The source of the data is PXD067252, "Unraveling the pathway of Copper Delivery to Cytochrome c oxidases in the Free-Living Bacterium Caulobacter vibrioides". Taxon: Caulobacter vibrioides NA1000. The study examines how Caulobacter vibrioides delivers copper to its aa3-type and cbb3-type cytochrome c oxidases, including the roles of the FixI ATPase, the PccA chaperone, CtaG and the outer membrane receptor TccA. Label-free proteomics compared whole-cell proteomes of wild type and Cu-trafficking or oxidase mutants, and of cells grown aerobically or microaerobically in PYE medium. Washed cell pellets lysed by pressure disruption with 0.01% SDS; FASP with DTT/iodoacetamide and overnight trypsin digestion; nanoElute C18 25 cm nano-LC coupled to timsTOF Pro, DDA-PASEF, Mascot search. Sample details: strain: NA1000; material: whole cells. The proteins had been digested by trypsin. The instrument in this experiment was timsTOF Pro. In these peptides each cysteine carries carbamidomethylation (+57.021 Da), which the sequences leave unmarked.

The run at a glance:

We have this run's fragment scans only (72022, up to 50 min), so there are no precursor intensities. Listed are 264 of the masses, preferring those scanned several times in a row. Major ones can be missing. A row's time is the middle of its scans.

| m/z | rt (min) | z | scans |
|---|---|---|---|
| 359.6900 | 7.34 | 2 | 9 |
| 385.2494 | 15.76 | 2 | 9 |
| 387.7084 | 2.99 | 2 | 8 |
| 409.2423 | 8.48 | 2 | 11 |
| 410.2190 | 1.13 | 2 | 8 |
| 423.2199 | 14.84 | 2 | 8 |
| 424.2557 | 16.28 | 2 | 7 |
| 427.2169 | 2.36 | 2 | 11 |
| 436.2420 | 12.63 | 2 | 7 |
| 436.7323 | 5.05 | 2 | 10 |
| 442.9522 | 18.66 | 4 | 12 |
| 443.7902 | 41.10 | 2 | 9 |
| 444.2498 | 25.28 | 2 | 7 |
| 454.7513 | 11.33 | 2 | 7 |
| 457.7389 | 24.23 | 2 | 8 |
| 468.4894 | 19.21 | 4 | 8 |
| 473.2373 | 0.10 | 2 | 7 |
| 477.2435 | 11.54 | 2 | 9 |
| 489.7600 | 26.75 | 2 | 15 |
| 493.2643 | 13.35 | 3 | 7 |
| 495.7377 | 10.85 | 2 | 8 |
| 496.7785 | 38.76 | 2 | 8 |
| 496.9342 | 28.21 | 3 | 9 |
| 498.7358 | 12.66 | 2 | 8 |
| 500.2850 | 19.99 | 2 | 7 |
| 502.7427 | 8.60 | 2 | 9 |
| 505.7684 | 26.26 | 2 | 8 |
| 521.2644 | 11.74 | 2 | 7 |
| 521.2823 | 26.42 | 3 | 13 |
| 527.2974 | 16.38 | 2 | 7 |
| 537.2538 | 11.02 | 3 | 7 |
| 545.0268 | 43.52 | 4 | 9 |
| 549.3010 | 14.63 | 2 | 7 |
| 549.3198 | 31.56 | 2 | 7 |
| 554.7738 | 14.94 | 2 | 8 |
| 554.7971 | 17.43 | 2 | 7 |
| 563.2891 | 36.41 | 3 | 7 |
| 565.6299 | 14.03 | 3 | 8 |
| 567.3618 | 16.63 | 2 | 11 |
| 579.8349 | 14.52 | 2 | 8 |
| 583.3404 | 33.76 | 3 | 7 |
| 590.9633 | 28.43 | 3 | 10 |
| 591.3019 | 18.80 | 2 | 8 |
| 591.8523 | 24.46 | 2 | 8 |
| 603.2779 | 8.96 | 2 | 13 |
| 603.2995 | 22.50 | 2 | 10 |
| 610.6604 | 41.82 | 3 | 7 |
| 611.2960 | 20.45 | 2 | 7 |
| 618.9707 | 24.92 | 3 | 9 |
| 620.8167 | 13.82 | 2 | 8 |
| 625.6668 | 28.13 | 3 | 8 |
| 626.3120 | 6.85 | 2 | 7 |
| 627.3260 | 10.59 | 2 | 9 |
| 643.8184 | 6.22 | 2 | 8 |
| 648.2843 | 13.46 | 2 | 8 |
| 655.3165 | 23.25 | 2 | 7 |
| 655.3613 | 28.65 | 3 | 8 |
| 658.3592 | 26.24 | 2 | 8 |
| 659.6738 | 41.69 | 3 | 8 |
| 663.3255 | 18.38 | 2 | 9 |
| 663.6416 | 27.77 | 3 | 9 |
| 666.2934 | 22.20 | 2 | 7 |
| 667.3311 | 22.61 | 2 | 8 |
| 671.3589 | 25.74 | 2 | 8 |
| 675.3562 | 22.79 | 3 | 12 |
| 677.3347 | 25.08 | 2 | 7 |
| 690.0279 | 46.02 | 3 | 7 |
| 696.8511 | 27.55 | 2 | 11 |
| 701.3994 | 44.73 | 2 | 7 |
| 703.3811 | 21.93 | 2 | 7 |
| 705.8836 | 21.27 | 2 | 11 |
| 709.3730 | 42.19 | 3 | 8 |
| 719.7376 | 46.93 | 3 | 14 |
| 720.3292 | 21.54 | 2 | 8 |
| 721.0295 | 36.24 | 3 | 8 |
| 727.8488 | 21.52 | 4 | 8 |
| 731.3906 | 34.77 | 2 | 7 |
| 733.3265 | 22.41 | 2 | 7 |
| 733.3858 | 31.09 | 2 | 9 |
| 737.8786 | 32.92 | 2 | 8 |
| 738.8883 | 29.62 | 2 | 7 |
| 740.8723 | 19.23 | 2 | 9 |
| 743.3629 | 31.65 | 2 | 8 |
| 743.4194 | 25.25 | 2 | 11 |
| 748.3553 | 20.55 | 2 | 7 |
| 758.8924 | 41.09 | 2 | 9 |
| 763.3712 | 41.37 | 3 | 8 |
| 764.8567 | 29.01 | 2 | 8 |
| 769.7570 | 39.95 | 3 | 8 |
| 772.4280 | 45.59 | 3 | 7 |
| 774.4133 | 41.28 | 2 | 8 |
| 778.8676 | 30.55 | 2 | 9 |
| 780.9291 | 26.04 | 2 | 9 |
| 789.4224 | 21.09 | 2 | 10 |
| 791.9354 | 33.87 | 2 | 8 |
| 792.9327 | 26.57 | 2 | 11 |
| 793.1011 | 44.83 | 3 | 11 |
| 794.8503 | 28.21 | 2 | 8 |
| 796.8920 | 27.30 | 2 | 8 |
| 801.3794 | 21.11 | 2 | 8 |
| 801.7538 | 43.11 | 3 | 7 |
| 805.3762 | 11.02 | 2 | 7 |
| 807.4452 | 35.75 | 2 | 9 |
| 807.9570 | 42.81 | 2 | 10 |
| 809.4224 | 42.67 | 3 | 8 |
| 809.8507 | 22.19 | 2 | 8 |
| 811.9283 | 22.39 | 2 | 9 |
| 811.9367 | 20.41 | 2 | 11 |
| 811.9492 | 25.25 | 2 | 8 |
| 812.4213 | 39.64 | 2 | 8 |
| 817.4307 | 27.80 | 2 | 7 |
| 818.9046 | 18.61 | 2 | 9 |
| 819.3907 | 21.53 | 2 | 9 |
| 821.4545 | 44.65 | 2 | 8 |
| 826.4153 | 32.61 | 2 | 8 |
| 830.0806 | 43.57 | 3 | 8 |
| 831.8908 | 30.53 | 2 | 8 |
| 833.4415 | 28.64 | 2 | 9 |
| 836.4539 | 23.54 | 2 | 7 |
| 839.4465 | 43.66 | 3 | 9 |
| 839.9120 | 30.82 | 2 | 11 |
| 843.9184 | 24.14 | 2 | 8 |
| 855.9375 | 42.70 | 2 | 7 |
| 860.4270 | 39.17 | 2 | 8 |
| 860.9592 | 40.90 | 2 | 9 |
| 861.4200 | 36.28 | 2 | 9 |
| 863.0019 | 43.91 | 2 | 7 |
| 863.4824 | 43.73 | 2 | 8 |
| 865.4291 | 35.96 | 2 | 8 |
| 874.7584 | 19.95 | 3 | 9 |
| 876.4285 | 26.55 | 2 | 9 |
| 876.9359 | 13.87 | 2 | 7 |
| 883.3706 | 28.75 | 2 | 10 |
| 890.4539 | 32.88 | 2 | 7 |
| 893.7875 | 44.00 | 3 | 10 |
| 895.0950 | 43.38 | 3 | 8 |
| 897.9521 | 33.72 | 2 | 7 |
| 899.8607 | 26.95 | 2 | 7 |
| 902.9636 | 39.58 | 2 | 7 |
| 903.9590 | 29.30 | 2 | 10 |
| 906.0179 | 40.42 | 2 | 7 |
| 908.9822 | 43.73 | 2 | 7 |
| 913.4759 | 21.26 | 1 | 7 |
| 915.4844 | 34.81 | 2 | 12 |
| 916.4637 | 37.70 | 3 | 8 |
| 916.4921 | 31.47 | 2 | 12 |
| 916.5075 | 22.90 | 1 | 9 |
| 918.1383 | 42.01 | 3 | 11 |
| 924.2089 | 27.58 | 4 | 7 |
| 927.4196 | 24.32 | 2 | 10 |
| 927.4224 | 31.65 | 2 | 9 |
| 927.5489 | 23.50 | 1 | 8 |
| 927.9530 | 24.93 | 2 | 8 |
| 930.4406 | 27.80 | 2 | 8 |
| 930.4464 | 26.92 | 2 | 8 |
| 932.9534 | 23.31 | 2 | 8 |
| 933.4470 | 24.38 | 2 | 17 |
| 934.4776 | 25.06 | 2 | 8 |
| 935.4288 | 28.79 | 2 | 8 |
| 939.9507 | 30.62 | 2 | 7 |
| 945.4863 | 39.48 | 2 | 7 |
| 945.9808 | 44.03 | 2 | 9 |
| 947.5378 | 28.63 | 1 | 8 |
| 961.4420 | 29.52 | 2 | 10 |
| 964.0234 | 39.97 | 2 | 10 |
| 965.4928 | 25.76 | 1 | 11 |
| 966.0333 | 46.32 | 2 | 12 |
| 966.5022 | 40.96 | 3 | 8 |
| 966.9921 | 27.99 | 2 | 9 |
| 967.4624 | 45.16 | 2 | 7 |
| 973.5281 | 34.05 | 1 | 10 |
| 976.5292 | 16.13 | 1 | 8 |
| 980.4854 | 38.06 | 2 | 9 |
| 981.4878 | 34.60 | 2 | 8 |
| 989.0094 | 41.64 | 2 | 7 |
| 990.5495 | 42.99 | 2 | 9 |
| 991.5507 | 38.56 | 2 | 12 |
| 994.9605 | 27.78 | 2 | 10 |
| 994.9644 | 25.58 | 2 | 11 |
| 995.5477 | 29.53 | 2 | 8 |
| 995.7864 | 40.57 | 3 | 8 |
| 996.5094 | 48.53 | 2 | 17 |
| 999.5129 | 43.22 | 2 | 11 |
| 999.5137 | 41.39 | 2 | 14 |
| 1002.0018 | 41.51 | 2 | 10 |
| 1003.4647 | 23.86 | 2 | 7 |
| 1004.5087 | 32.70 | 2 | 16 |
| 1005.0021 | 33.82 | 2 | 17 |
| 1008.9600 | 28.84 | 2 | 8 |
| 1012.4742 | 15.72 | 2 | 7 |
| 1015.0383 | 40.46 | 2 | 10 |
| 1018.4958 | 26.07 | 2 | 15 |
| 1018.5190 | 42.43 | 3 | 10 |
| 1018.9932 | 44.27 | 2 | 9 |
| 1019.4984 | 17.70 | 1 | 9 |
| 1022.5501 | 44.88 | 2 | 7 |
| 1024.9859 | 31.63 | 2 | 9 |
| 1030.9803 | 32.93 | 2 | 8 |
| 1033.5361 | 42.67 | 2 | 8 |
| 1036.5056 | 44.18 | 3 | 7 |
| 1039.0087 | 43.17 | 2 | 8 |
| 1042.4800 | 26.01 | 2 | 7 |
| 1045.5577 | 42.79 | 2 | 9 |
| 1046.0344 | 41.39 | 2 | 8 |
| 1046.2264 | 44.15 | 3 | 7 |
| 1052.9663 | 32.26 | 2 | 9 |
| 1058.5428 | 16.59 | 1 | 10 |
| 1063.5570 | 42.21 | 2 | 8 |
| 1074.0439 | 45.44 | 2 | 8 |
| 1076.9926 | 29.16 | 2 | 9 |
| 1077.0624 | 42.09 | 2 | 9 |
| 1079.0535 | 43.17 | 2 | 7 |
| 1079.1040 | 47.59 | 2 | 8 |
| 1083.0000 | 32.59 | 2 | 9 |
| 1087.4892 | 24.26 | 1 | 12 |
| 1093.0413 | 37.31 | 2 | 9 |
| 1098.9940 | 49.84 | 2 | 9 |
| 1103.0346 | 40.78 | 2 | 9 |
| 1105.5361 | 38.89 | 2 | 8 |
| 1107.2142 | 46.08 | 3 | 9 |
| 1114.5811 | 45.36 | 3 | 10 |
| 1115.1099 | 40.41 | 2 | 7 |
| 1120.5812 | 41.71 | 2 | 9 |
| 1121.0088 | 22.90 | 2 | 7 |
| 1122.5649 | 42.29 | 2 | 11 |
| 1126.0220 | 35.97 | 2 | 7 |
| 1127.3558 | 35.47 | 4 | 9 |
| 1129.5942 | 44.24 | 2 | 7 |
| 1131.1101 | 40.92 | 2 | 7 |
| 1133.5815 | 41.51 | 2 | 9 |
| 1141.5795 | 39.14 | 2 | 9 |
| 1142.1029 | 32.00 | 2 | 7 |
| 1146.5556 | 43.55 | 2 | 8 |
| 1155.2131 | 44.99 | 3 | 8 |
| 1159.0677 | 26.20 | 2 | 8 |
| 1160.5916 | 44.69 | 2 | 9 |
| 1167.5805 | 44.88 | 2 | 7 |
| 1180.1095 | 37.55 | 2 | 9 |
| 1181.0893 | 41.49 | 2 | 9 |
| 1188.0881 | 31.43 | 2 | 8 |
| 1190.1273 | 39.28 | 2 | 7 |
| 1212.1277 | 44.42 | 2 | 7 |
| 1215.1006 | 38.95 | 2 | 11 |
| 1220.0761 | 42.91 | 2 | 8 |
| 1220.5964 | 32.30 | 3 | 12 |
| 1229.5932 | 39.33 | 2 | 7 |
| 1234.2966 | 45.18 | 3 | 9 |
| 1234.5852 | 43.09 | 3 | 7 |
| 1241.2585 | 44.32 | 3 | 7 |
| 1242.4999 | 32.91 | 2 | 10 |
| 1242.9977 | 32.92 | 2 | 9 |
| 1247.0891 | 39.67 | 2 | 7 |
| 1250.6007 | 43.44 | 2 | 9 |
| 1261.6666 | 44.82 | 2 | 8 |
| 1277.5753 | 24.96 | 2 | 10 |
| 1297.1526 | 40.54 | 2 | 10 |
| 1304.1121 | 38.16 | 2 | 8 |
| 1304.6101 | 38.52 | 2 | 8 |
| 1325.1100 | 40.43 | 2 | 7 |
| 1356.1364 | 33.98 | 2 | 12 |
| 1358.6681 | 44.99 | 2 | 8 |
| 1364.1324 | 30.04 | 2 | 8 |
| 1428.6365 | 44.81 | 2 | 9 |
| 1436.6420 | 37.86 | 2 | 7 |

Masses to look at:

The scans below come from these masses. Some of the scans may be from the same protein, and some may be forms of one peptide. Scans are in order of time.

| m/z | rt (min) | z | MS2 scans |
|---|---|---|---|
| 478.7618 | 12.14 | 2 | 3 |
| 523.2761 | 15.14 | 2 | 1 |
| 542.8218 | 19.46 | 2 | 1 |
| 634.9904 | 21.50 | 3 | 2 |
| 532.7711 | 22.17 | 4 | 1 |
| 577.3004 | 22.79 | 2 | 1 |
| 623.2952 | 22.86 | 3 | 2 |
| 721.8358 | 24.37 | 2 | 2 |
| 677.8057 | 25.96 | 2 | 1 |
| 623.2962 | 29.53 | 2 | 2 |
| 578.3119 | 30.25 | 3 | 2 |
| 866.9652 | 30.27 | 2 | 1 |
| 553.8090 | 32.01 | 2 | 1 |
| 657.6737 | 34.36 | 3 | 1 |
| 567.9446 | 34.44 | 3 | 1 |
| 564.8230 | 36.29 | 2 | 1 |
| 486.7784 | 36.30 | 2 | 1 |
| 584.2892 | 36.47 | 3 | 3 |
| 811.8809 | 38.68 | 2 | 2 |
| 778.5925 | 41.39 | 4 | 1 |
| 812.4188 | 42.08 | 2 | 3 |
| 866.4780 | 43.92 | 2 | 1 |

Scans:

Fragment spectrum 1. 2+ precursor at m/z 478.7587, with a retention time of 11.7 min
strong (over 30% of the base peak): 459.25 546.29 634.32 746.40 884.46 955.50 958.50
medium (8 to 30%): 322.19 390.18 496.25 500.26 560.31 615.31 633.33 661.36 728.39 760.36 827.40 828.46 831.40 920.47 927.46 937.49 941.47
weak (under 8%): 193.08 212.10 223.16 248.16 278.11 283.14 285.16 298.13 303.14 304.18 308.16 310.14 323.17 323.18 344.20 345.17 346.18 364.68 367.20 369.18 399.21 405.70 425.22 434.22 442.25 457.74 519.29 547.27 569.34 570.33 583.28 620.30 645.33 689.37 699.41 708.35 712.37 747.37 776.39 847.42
Proposed sequence: unknown
Part of the spectrum fits: AHLSSPNTK [z=2] - y2 248.16, b3 322.19, y4 459.25, b5 496.25, y5 546.29, y7 746.40

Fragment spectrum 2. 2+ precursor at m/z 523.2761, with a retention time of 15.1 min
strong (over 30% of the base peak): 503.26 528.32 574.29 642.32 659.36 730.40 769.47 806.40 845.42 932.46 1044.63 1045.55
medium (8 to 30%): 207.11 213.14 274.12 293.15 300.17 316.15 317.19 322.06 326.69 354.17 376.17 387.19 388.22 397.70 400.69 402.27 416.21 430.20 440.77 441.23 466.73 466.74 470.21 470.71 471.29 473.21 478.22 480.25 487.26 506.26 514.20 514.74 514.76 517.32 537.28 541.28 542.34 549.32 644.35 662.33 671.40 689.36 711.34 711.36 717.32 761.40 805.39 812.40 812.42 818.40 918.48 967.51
Proposed sequence: LSDAMGRPAK - confident
From: General secretion pathway protein F (pulF, A0A0H3C5C1)
Fragment ions:
| m/z | ion |
|---|---|
| 316.15 | b3 |
| 387.19 | b4 |
| 466.73 | y9^2 |
| 471.29 | y4 |
| 514.76 | precursor-NH3^2 |
| 528.32 | y5 |
| 642.32 | y6-NH3 |
| 659.36 | y6 |
| 730.40 | y7 |
| 845.42 | y8 |
| 932.46 | y9 |
Probably mixed in: SFTHAADAAR [z=2] - y3 317.19, b4 473.21, y5 503.26, y7 711.34

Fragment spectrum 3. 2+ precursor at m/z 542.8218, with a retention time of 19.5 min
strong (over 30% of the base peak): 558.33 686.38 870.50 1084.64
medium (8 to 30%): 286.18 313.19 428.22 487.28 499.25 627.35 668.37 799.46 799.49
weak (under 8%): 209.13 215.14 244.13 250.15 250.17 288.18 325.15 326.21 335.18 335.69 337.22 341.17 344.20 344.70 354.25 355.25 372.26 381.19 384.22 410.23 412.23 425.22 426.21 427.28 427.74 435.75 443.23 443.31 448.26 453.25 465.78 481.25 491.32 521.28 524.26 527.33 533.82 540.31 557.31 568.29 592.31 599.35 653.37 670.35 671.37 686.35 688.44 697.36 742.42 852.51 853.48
Proposed sequence: TIALQADKPK - confident
From: General secretion pathway protein F (pulF, A0A0H3C5C1)
Fragment ions:
| m/z | ion |
|---|---|
| 215.14 | b2 |
| 244.13 | DK internal |
| 286.18 | b3 |
| 313.19 | ALQ internal |
| 335.18 | y6-NH3^2 |
| 354.25 | y3-H2O |
| 372.26 | y3 |
| 384.22 | ALQA internal |
| 435.75 | y8^2 |
| 487.28 | y4 |
| 533.82 | precursor-H2O^2 |
| 540.31 | y5-H2O |
| 558.33 | y5 |
| 668.37 | y6-H2O |
| 686.38 | y6 |
| 799.46 | y7 |
| 853.48 | y8-NH3 |
| 870.50 | y8 |
| 1084.64 | precursor |

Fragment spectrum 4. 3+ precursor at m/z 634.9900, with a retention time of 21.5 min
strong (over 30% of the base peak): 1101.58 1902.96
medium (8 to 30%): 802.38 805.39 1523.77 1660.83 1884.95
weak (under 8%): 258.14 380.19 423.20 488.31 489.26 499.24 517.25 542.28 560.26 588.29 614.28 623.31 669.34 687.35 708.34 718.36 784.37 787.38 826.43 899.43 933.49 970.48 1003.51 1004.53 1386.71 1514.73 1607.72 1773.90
Proposed sequence: EIHHAVDPAKSDDVLEK - confident
From: Integral membrane protein (CCNA_00352, A0A0H3C4C4)
Fragment ions:
| m/z | ion |
|---|---|
| 258.14 | y2-H2O |
| 380.19 | b3 |
| 423.20 | HAVD internal |
| 488.31 | y4 |
| 489.26 | a4 |
| 499.24 | b4-H2O |
| 517.25 | b4 |
| 542.28 | y10-H2O^2 |
| 588.29 | b5 |
| 614.28 | PAKSDD internal |
| 669.34 | b6-H2O |
| 687.35 | b6 |
| 708.34 | b13^2 |
| 718.36 | y6 |
| 784.37 | b7-H2O |
| 787.38 | y7-H2O |
| 802.38 | b7 |
| 805.39 | y7 |
| 899.43 | b8 |
| 933.49 | y8 |
| 970.48 | b9 |
| 1004.53 | y9 |
| 1101.58 | y10 |
| 1386.71 | y13 |
| 1514.73 | b14 |
| 1523.77 | y14 |
| 1660.83 | y15 |
| 1773.90 | y16 |
| 1902.96 | precursor |

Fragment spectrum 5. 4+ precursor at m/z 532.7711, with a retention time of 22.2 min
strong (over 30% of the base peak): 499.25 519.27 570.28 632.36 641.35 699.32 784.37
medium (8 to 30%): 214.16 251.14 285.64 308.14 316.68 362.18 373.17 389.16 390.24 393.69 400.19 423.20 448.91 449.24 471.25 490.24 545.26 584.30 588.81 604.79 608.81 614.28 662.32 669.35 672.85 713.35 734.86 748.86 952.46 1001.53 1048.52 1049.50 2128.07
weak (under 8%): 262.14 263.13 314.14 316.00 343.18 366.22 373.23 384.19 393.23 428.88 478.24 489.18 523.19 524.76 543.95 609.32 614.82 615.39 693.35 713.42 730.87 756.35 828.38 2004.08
Proposed sequence: (-18.01)-EIHHAVDPAKSDDVLEKDK - likely
From: Integral membrane protein (CCNA_00352, A0A0H3C4C4), if the peptide is right
Fragment ions:
| m/z | ion |
|---|---|
| 251.14 | y4-H2O^2 |
| 262.14 | y2 |
| 285.64 | b5^2 |
| 316.68 | y5^2 |
| 362.18 | b3 |
| 366.22 | y6^2 |
| 373.17 | EKD internal |
| 390.24 | y3 |
| 423.20 | HAVD internal |
| 448.91 | y12^3 |
| 471.25 | a4 |
| 499.25 | b4 |
| 519.27 | y4 |
| 524.76 | y9^2 |
| 543.95 | y15^3 |
| 570.28 | b5 |
| 584.30 | b11^2 |
| 588.81 | y10^2 |
| 614.28 | PAKSDD internal |
| 632.36 | y5 |
| 641.35 | a6 |
| 669.35 | b6 |
| 672.85 | y12^2 |
| 699.32 | b13^2 |
| 713.42 | y6-H2O |
| 748.86 | b14^2 |
| 784.37 | b7 |
| 952.46 | b9 |
| 1048.52 | y9 |
| 2128.07 | precursor |

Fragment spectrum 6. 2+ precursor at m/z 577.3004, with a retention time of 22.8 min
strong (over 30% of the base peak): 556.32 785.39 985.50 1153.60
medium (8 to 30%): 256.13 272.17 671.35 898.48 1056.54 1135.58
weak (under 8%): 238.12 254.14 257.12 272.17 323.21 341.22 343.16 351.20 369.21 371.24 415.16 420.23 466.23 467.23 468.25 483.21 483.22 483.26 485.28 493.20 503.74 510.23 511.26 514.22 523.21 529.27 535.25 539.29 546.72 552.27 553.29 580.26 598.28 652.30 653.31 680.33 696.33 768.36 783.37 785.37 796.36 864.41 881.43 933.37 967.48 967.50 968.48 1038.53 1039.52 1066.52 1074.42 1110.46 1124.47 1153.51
Proposed sequence: PASLNDANVPR - confident
From: Old yellow enzyme (OYE)-family NADH:flavin oxidoreductase (CCNA_02213, A0A0H3C8H7)
Fragment ions:
| m/z | ion |
|---|---|
| 238.12 | b3-H2O |
| 256.13 | b3 |
| 272.17 | y2 |
| 341.22 | a4 |
| 343.16 | LND internal |
| 351.20 | b4-H2O |
| 369.21 | b4 |
| 371.24 | y3 |
| 415.16 | NDAN internal |
| 466.23 | b5-NH3 |
| 468.25 | y4-NH3 |
| 483.26 | b5 |
| 485.28 | y4 |
| 539.29 | y5-NH3 |
| 556.32 | y5 |
| 598.28 | b6 |
| 652.30 | b7-NH3 |
| 671.35 | y6 |
| 768.36 | y7-NH3 |
| 783.37 | b8 |
| 785.39 | y7 |
| 898.48 | y8 |
| 967.50 | y9-H2O |
| 968.48 | y9-NH3 |
| 985.50 | y9 |
| 1038.53 | y10-H2O |
| 1039.52 | y10-NH3 |
| 1056.54 | y10 |
| 1153.60 | precursor |

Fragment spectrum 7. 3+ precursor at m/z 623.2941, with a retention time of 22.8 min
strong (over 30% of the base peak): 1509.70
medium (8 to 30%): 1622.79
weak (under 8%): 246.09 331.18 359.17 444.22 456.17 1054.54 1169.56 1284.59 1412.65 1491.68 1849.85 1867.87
Proposed sequence: GGMLPQDDTAPGQRPGDR - probable
From: Beta-barrel assembly machine (BAM) protein BamE (bamE, A0A0H3C826)
Fragment ions:
| m/z | ion |
|---|---|
| 246.09 | b3 |
| 331.18 | a4 |
| 359.17 | b4 |
| 444.22 | y4 |
| 456.17 | PQDD internal |
| 1054.54 | y10 |
| 1169.56 | y11 |
| 1284.59 | y12 |
| 1412.65 | y13 |
| 1491.68 | y14-H2O |
| 1509.70 | y14 |
| 1622.79 | y15 |
| 1867.87 | precursor |

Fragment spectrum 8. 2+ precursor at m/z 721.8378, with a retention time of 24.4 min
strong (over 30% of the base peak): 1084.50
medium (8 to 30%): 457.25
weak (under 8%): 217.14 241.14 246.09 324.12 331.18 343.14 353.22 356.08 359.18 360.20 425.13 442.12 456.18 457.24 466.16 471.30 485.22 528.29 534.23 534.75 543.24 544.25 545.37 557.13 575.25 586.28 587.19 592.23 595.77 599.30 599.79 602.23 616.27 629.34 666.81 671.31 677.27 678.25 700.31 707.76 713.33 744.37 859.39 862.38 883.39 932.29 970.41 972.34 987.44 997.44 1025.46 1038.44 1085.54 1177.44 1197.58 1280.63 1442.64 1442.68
Relative to scan 7, this peptide measures about 425.20 Da lighter. Shared peaks include scan 7's b3 and b4. Shifted by that mass: that scan's y10 to 629.34 (y6 here), y11 to 744.37 (y7 here), y12 to 859.39 (y8 here), y13 to 987.44 (y9 here), y14 to 1084.50 (y10 here).
Proposed sequence: GGMLPQDDTAPGQR - confident
From: Beta-barrel assembly machine (BAM) protein BamE (bamE, A0A0H3C826)
Fragment ions:
| m/z | ion |
|---|---|
| 246.09 | b3 |
| 331.18 | a4 |
| 359.18 | b4 |
| 360.20 | y3 |
| 456.18 | PQDD internal |
| 457.25 | y4 |
| 485.22 | y9-H2O^2 |
| 528.29 | y5 |
| 534.23 | y10-NH3^2 |
| 599.30 | y11^2 |
| 629.34 | y6 |
| 713.33 | precursor-NH3^2 |
| 744.37 | y7 |
| 859.39 | y8 |
| 970.41 | y9-NH3 |
| 987.44 | y9 |
| 1084.50 | y10 |
| 1197.58 | y11 |

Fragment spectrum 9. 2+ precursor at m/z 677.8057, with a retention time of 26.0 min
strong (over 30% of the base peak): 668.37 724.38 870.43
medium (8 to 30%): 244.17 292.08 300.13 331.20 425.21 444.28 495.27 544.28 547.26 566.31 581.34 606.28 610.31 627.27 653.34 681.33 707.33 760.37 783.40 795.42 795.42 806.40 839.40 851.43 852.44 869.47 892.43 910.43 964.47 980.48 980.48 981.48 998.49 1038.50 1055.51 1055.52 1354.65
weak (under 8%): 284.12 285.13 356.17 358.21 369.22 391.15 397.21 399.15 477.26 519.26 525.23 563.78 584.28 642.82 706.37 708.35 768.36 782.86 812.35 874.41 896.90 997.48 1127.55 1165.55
Proposed sequence: MCVASVTSDATGR - probable
From: TadE-related pilus assembly protein CpaK (cpaK, A0A0H3CC75)
Fragment ions:
| m/z | ion |
|---|---|
| 292.08 | b2 |
| 391.15 | b3 |
| 519.26 | y5 |
| 606.28 | y6 |
| 707.33 | y7 |
| 806.40 | y8 |
| 964.47 | y10 |

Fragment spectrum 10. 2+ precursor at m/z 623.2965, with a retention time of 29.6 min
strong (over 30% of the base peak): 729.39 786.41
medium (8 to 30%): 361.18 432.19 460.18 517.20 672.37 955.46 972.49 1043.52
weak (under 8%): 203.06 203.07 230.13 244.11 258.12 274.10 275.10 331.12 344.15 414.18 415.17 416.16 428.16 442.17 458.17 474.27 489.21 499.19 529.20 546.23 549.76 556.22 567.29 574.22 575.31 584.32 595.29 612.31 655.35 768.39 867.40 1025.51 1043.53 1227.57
Proposed sequence: SDAWGGPTIGER - confident
From: Old yellow enzyme (OYE)-family NADH:flavin oxidoreductase (CCNA_02213, A0A0H3C8H7)
Fragment ions:
| m/z | ion |
|---|---|
| 203.07 | b2 |
| 230.13 | AW-CO internal |
| 244.11 | WG internal |
| 258.12 | AW internal |
| 274.10 | b3 |
| 344.15 | y3-NH3 |
| 361.18 | y3 |
| 432.19 | a4 |
| 442.17 | b4-H2O |
| 460.18 | b4 |
| 474.27 | y4 |
| 489.21 | a5 |
| 499.19 | b5-H2O |
| 517.20 | b5 |
| 546.23 | a6 |
| 556.22 | b6-H2O |
| 574.22 | b6 |
| 575.31 | y5 |
| 672.37 | y6 |
| 729.39 | y7 |
| 768.39 | y8-H2O |
| 786.41 | y8 |
| 867.40 | b9-H2O |
| 955.46 | y9-NH3 |
| 972.49 | y9 |
| 1025.51 | y10-H2O |
| 1043.52 | y10 |

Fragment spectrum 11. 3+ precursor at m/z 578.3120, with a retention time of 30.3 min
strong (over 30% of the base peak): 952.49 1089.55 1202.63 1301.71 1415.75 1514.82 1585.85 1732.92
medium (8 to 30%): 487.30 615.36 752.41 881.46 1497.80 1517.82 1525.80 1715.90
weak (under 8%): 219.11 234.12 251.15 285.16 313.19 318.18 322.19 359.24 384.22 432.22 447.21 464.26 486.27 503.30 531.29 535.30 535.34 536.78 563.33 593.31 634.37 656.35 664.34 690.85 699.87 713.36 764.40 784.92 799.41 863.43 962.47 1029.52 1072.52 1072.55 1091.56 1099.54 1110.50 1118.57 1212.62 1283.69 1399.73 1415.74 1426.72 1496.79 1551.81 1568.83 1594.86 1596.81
Proposed sequence: FAVNVLHAEHQQLAR - confident
From: FMN reductase (CCNA_02358, A0A0H3CAG3)
Fragment ions:
| m/z | ion |
|---|---|
| 219.11 | b2 |
| 251.15 | LH internal |
| 285.16 | AVN internal |
| 313.19 | VNV internal |
| 318.18 | b3 |
| 322.19 | LHA internal |
| 359.24 | y3 |
| 384.22 | AVNV internal |
| 432.22 | b4 |
| 464.26 | NVLH internal |
| 487.30 | y4 |
| 503.30 | a5 |
| 531.29 | b5 |
| 593.31 | y10-NH3^2 |
| 615.36 | y5 |
| 699.87 | y12-NH3^2 |
| 752.41 | y6 |
| 764.40 | b7-NH3 |
| 784.92 | y14-NH3^2 |
| 881.46 | y7 |
| 952.49 | y8 |
| 1072.52 | y9-NH3 |
| 1089.55 | y9 |
| 1118.57 | b10 |
| 1202.63 | y10 |
| 1283.69 | y11-H2O |
| 1301.71 | y11 |
| 1415.75 | y12 |
| 1496.79 | y13-H2O |
| 1497.80 | y13-NH3 |
| 1514.82 | y13 |
| 1568.83 | y14-NH3 |
| 1585.85 | y14 |
| 1732.92 | precursor |

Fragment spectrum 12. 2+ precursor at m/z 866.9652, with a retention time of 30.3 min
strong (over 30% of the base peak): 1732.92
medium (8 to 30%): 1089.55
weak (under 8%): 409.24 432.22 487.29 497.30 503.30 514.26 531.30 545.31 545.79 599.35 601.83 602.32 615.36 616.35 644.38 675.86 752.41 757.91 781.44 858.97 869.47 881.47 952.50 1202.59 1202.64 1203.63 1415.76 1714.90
Same neutral mass as scan 11, at another charge and at about the same time. Shared peaks include that scan's b5, y5, y6, y7, y8, y9, y10 and y12.
Proposed sequence: FAVNVLHAEHQQLAR - confident
From: FMN reductase (CCNA_02358, A0A0H3CAG3)
Fragment ions:
| m/z | ion |
|---|---|
| 432.22 | b4 |
| 503.30 | a5 |
| 514.26 | b5-NH3 |
| 531.30 | b5 |
| 601.83 | y10^2 |
| 615.36 | y5 |
| 644.38 | b6 |
| 752.41 | y6 |
| 757.91 | y13^2 |
| 781.44 | b7 |
| 881.47 | y7 |
| 952.50 | y8 |
| 1089.55 | y9 |
| 1202.64 | y10 |
| 1415.76 | y12 |
| 1732.92 | precursor |

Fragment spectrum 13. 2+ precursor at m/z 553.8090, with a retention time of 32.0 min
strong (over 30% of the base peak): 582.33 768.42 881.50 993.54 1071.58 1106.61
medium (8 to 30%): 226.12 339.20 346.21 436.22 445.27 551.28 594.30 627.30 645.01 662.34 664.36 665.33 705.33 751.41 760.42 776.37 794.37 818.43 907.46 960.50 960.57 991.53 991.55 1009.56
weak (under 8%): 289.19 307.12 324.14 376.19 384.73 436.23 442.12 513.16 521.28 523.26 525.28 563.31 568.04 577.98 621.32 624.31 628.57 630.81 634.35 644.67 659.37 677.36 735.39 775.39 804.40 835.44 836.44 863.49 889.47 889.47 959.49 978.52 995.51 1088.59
Proposed sequence: PQLWHVGAAK - confident
From: Old yellow enzyme (OYE)-family NADH:flavin oxidoreductase (CCNA_02213, A0A0H3C8H7)
Fragment ions:
| m/z | ion |
|---|---|
| 226.12 | b2 |
| 289.19 | y3 |
| 339.20 | b3 |
| 346.21 | y4 |
| 436.23 | b8-H2O^2 |
| 445.27 | y5 |
| 525.28 | b4 |
| 582.33 | y6 |
| 662.34 | b5 |
| 768.42 | y7 |
| 818.43 | b7 |
| 881.50 | y8 |
| 889.47 | b8 |
| 960.50 | b9 |
| 1009.56 | y9 |
| 1106.61 | precursor |

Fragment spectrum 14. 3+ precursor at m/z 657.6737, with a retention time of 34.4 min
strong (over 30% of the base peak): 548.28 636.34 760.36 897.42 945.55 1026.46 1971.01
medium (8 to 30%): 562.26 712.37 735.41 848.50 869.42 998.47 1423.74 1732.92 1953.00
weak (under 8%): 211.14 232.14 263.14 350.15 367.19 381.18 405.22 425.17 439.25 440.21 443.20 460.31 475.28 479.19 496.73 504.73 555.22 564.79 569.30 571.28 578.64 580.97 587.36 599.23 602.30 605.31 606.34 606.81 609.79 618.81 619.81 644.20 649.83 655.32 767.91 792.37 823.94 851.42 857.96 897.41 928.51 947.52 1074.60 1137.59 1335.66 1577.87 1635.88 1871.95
Proposed sequence: LRYDPDHEPLVYLQGR - confident
From: FMN reductase (CCNA_02358, A0A0H3CAG3)
Fragment ions:
| m/z | ion |
|---|---|
| 211.14 | PL internal |
| 350.15 | PDH internal |
| 440.21 | b7-H2O^2 |
| 479.19 | PDHE internal |
| 504.73 | b8-H2O^2 |
| 548.28 | b4 |
| 562.26 | b9^2 |
| 606.34 | y10^2 |
| 609.79 | b10-H2O^2 |
| 618.81 | b10^2 |
| 636.34 | y5 |
| 655.32 | y11-NH3^2 |
| 712.37 | y12^2 |
| 735.41 | y6 |
| 760.36 | b6 |
| 848.50 | y7 |
| 851.42 | y14^2 |
| 869.42 | a7 |
| 897.42 | b7 |
| 928.51 | y8-NH3 |
| 945.55 | y8 |
| 998.47 | a8 |
| 1026.46 | b8 |
| 1074.60 | y9 |
| 1335.66 | b11 |
| 1423.74 | y12 |
| 1971.01 | precursor |

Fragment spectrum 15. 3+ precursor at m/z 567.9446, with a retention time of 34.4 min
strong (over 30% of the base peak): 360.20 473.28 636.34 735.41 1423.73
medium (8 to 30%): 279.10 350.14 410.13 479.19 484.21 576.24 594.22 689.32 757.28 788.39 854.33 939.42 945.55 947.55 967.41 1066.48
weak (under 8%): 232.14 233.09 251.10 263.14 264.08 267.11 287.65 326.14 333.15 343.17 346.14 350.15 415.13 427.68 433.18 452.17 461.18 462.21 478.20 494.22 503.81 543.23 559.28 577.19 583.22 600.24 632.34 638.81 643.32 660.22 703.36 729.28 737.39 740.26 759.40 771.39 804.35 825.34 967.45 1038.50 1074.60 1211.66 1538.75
Against scan 14, the neutral mass is about 269.19 Da lighter. Shared peaks include that scan's y5, y6, y8, y9 and y12. Shifted by that mass, divided by the ion's charge: that scan's b4 to 279.10 (b2 here), b8 to 757.28 (b6 here), b10^2 to 484.21 (b8^2 here), b11 to 1066.48 (b9 here).
Proposed sequence: YDPDHEPLVYLQGR - confident
From: FMN reductase (CCNA_02358, A0A0H3CAG3)
Fragment ions:
| m/z | ion |
|---|---|
| 232.14 | y2 |
| 251.10 | a2 |
| 263.14 | VY internal |
| 267.11 | HE internal |
| 279.10 | b2 |
| 343.17 | y3-NH3 |
| 360.20 | y3 |
| 473.28 | y4 |
| 479.19 | PDHE internal |
| 484.21 | b8^2 |
| 576.24 | PDHEP internal |
| 636.34 | y5 |
| 689.32 | PDHEPL internal |
| 703.36 | y12-H2O^2 |
| 729.28 | a6 |
| 735.41 | y6 |
| 757.28 | b6 |
| 854.33 | b7 |
| 939.42 | a8 |
| 945.55 | y8 |
| 967.41 | b8 |
| 1066.48 | b9 |
| 1074.60 | y9 |
| 1211.66 | y10 |
| 1423.73 | y12 |
| 1538.75 | y13 |

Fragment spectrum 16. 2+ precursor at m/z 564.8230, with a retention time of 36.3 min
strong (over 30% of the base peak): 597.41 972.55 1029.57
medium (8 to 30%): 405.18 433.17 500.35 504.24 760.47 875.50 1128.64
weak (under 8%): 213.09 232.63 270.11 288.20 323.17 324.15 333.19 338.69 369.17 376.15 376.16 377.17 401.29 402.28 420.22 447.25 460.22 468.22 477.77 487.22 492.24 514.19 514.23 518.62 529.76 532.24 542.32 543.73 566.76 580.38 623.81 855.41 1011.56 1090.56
Proposed sequence: VGPDYPVIIR - confident
From: Old yellow enzyme (OYE)-family NADH:flavin oxidoreductase (CCNA_02213, A0A0H3C8H7)
Fragment ions:
| m/z | ion |
|---|---|
| 213.09 | PD internal |
| 270.11 | GPD internal |
| 288.20 | y2 |
| 369.17 | b4 |
| 401.29 | y3 |
| 433.17 | GPDY internal |
| 477.77 | y8-H2O^2 |
| 500.35 | y4 |
| 504.24 | a5 |
| 514.23 | b5-H2O |
| 532.24 | b5 |
| 580.38 | y5-NH3 |
| 597.41 | y5 |
| 760.47 | y6 |
| 875.50 | y7 |
| 972.55 | y8 |
| 1011.56 | y9-H2O |
| 1029.57 | y9 |
| 1128.64 | precursor |

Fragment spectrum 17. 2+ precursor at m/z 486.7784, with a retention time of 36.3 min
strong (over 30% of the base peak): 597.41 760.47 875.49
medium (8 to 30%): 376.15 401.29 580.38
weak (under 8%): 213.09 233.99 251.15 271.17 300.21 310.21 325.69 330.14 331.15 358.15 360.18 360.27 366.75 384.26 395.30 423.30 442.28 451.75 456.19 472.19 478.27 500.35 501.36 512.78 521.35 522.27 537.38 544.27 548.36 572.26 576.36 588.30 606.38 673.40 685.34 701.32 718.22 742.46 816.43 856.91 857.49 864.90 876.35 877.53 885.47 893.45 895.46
Compared with scan 16, this peptide measures about 156.09 Da lighter. Shared peaks include scan 16's y3, y4, y5, y6 and y7. Shifted by that mass: that scan's b4 to 213.09 (b2 here), b5 to 376.15 (b3 here).
Proposed sequence: PDYPVIIR - confident
From: Old yellow enzyme (OYE)-family NADH:flavin oxidoreductase (CCNA_02213, A0A0H3C8H7)
Fragment ions:
| m/z | ion |
|---|---|
| 213.09 | b2 |
| 310.21 | PVI internal |
| 358.15 | b3-H2O |
| 376.15 | b3 |
| 384.26 | y3-NH3 |
| 401.29 | y3 |
| 423.30 | PVII internal |
| 478.27 | precursor-NH3^2 |
| 500.35 | y4 |
| 544.27 | a5 |
| 572.26 | b5 |
| 580.38 | y5-NH3 |
| 597.41 | y5 |
| 760.47 | y6 |
| 857.49 | y7-H2O |
| 875.49 | y7 |

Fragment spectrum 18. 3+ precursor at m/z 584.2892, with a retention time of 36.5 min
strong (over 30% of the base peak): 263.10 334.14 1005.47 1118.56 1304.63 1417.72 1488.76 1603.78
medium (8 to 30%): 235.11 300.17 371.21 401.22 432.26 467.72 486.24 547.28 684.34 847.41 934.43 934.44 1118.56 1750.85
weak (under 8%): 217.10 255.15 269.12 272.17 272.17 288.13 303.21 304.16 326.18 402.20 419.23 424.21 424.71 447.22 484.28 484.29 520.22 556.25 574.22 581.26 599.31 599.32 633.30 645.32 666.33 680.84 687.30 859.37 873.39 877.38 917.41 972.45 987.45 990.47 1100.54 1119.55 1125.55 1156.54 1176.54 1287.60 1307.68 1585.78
Proposed sequence: FDALWLASYHDERK - confident
From: Hypoxanthine-guanine phosphoribosyltransferase (CCNA_02297, A0A0H3CA25)
Fragment ions:
| m/z | ion |
|---|---|
| 235.11 | a2 |
| 263.10 | b2 |
| 272.17 | LW-CO internal |
| 300.17 | LW internal |
| 303.21 | y2 |
| 334.14 | b3 |
| 371.21 | ALW internal |
| 419.23 | a4 |
| 424.21 | y6^2 |
| 432.26 | y3 |
| 447.22 | b4 |
| 467.72 | y7^2 |
| 486.24 | DALW internal |
| 547.28 | y4 |
| 633.30 | b5 |
| 666.33 | y5-H2O |
| 684.34 | y5 |
| 847.41 | y6 |
| 917.41 | y7-NH3 |
| 934.44 | y7 |
| 987.45 | y8-H2O |
| 1005.47 | y8 |
| 1100.54 | y9-H2O |
| 1118.56 | y9 |
| 1287.60 | y10-NH3 |
| 1304.63 | y10 |
| 1417.72 | y11 |
| 1488.76 | y12 |
| 1585.78 | y13-H2O |
| 1603.78 | y13 |
| 1750.85 | precursor |

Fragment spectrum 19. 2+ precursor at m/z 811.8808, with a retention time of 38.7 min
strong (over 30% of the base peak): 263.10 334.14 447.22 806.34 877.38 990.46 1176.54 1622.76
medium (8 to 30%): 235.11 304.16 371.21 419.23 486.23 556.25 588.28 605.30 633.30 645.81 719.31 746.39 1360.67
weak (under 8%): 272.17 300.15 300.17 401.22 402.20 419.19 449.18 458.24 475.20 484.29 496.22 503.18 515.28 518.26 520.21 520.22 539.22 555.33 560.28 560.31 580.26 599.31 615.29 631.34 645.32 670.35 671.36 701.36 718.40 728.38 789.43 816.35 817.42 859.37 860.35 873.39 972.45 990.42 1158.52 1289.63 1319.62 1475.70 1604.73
Relative to scan 18, this peptide measures about 128.10 Da lighter. The peaks in common include that scan's b2, b3, b4 and b5. Shifted by that mass: scan 18's y3 to 304.16 (y2 here), y4 to 419.19 (y3 here), y5 to 556.25 (y4 here), y6 to 719.31 (y5 here), y7 to 806.34 (y6 here).
Proposed sequence: FDALWLASYHDER - confident
From: Hypoxanthine-guanine phosphoribosyltransferase (CCNA_02297, A0A0H3CA25)
Fragment ions:
| m/z | ion |
|---|---|
| 235.11 | a2 |
| 263.10 | b2 |
| 272.17 | LW-CO internal |
| 300.17 | LW internal |
| 304.16 | y2 |
| 334.14 | b3 |
| 371.21 | ALW internal |
| 419.19 | y3 |
| 419.23 | a4 |
| 447.22 | b4 |
| 458.24 | WLAS internal |
| 484.29 | ALWL internal |
| 486.23 | DALW internal |
| 503.18 | SYHD internal |
| 539.22 | y4-NH3 |
| 556.25 | y4 |
| 580.26 | y9-NH3^2 |
| 605.30 | a5 |
| 615.29 | b5-H2O |
| 633.30 | b5 |
| 645.32 | y10^2 |
| 645.81 | y10^2 iso1 |
| 718.40 | a6 |
| 719.31 | y5 |
| 728.38 | b6-H2O |
| 746.39 | b6 |
| 789.43 | a7 |
| 806.34 | y6 |
| 817.42 | b7 |
| 859.37 | y7-H2O |
| 860.35 | y7-NH3 |
| 877.38 | y7 |
| 972.45 | y8-H2O |
| 990.46 | y8 |
| 1158.52 | y9-H2O |
| 1176.54 | y9 |
| 1289.63 | y10 |
| 1319.62 | b11 |
| 1360.67 | y11 |
| 1475.70 | y12 |
| 1622.76 | precursor |

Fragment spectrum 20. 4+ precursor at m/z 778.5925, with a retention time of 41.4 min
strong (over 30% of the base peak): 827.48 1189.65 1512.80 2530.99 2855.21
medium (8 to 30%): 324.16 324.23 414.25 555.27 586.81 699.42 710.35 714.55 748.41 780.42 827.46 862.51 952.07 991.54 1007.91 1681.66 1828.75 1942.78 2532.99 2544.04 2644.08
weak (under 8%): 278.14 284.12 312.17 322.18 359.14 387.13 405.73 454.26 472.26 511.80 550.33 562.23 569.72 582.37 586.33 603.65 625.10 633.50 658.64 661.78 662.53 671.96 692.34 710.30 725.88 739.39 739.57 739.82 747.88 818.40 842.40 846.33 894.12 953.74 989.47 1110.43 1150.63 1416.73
Proposed sequence: TGVPILPECMANFECETHHAFDAGDHR - probable
From: FMN reductase (CCNA_02358, A0A0H3CAG3)
Fragment ions:
| m/z | ion |
|---|---|
| 278.14 | y5^2 |
| 312.17 | y2 |
| 324.23 | PIL internal |
| 550.33 | PILPE internal |
| 555.27 | y5 |
| 671.96 | y17^3 |
| 710.35 | PILPEC internal |
| 952.07 | y24^3 |
| 1681.66 | y14 |
| 1828.75 | y15 |
| 1942.78 | y16 |
| 2530.99 | y21 |
| 2644.08 | y22 |

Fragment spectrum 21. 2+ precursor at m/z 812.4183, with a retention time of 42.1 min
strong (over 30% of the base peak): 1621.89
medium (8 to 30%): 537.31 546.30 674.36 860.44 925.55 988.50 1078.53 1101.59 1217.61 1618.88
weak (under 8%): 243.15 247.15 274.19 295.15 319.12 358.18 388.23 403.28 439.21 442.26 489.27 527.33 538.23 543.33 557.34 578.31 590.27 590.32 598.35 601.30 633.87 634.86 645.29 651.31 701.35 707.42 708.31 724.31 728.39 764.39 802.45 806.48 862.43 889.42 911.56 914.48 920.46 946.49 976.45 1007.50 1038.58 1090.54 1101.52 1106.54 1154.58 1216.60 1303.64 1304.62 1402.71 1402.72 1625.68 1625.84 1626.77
Proposed sequence: LIDQFFWQGTNVR - confident
From: Old yellow enzyme (OYE)-family NADH:flavin oxidoreductase (CCNA_02213, A0A0H3C8H7)
Fragment ions:
| m/z | ion |
|---|---|
| 274.19 | y2 |
| 388.23 | y3 |
| 489.27 | y4 |
| 546.30 | y5 |
| 674.36 | y6 |
| 764.39 | b6 |
| 860.44 | y7 |
| 1007.50 | y8 |
| 1078.53 | b8 |
| 1154.58 | y9 |

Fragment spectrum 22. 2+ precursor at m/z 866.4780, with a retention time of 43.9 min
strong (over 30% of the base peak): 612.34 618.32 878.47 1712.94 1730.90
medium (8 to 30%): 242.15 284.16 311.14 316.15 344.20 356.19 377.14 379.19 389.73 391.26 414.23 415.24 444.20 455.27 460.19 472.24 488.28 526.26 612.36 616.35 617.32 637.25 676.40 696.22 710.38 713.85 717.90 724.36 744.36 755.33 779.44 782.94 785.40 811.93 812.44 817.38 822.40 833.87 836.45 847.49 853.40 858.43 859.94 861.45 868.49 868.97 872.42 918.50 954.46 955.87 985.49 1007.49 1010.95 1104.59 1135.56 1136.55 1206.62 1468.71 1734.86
Proposed sequence: QLATLTSVSTLEEALR - probable
From: General secretion pathway protein F (pulF, A0A0H3C5C1)
Fragment ions:
| m/z | ion |
|---|---|
| 242.15 | b2 |
| 414.23 | b4 |
| 488.28 | y4 |
| 617.32 | y5 |
| 710.38 | y13^2 |
| 1104.59 | y10 |
Probably mixed in: ITFYAQEFLTQVDR [z=2] - y5 618.32, b6 724.36, b7 853.40, y7 878.47, y9 1135.56

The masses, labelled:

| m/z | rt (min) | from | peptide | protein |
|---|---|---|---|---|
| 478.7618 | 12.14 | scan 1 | unknown | - |
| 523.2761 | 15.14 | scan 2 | LSDAMGRPAK | pulF |
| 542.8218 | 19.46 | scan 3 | TIALQADKPK | pulF |
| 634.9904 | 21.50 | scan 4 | EIHHAVDPAKSDDVLEK | Integral membrane protein (A0A0H3C4C4) |
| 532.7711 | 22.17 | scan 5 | (-18.01)-EIHHAVDPAKSDDVLEKDK (uncertain) | Integral membrane protein (A0A0H3C4C4), if the peptide is right |
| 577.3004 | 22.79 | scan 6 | PASLNDANVPR | Old yellow enzyme (OYE)-family NADH:flavin oxidoreductase (A0A0H3C8H7) |
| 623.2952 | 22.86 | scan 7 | GGMLPQDDTAPGQRPGDR | bamE |
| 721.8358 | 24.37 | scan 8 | GGMLPQDDTAPGQR | bamE |
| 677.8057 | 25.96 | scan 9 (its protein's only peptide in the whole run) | MCVASVTSDATGR | cpaK (rests on one peptide) |
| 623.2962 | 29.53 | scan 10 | SDAWGGPTIGER | Old yellow enzyme (OYE)-family NADH:flavin oxidoreductase (A0A0H3C8H7) |
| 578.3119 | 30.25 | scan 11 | FAVNVLHAEHQQLAR | FMN reductase (A0A0H3CAG3) |
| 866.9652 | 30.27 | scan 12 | FAVNVLHAEHQQLAR | FMN reductase (A0A0H3CAG3) |
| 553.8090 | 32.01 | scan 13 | PQLWHVGAAK | Old yellow enzyme (OYE)-family NADH:flavin oxidoreductase (A0A0H3C8H7) |
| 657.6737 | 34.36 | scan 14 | LRYDPDHEPLVYLQGR | FMN reductase (A0A0H3CAG3) |
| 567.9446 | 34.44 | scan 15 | YDPDHEPLVYLQGR | FMN reductase (A0A0H3CAG3) |
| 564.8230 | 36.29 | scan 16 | VGPDYPVIIR | Old yellow enzyme (OYE)-family NADH:flavin oxidoreductase (A0A0H3C8H7) |
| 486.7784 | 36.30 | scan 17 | PDYPVIIR | Old yellow enzyme (OYE)-family NADH:flavin oxidoreductase (A0A0H3C8H7) |
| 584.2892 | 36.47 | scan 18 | FDALWLASYHDERK | Hypoxanthine-guanine phosphoribosyltransferase (A0A0H3CA25) |
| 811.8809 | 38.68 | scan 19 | FDALWLASYHDER | Hypoxanthine-guanine phosphoribosyltransferase (A0A0H3CA25) |
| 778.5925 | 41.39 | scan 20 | TGVPILPECMANFECETHHAFDAGDHR | FMN reductase (A0A0H3CAG3) |
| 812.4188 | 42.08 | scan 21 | LIDQFFWQGTNVR | Old yellow enzyme (OYE)-family NADH:flavin oxidoreductase (A0A0H3C8H7) |
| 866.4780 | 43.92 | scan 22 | QLATLTSVSTLEEALR | pulF |

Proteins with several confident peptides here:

- Scans 2, 3 and 22: 3 peptides of General secretion pathway protein F (pulF, A0A0H3C5C1). These scans cover residues 72-97 and 115-124 of its 403 residues.
- Scans 6, 10, 13, 16, 17 and 21: 6 peptides of Old yellow enzyme (OYE)-family NADH:flavin oxidoreductase (CCNA_02213, A0A0H3C8H7). These scans cover residues 65-75, 101-110, 172-196 and 211-220 of its 363 residues.
- Scans 7 and 8: 2 peptides of Beta-barrel assembly machine (BAM) protein BamE (bamE, A0A0H3C826). These scans cover residues 143-160 of its 160 residues.
- Scans 11, 12, 14, 15 and 20: 4 peptides of FMN reductase (CCNA_02358, A0A0H3CAG3). These scans cover residues 81-95, 115-141 and 150-165 of its 174 residues.
- Scans 18 and 19: 2 peptides of Hypoxanthine-guanine phosphoribosyltransferase (CCNA_02297, A0A0H3CA25). These scans cover residues 81-94 of its 193 residues.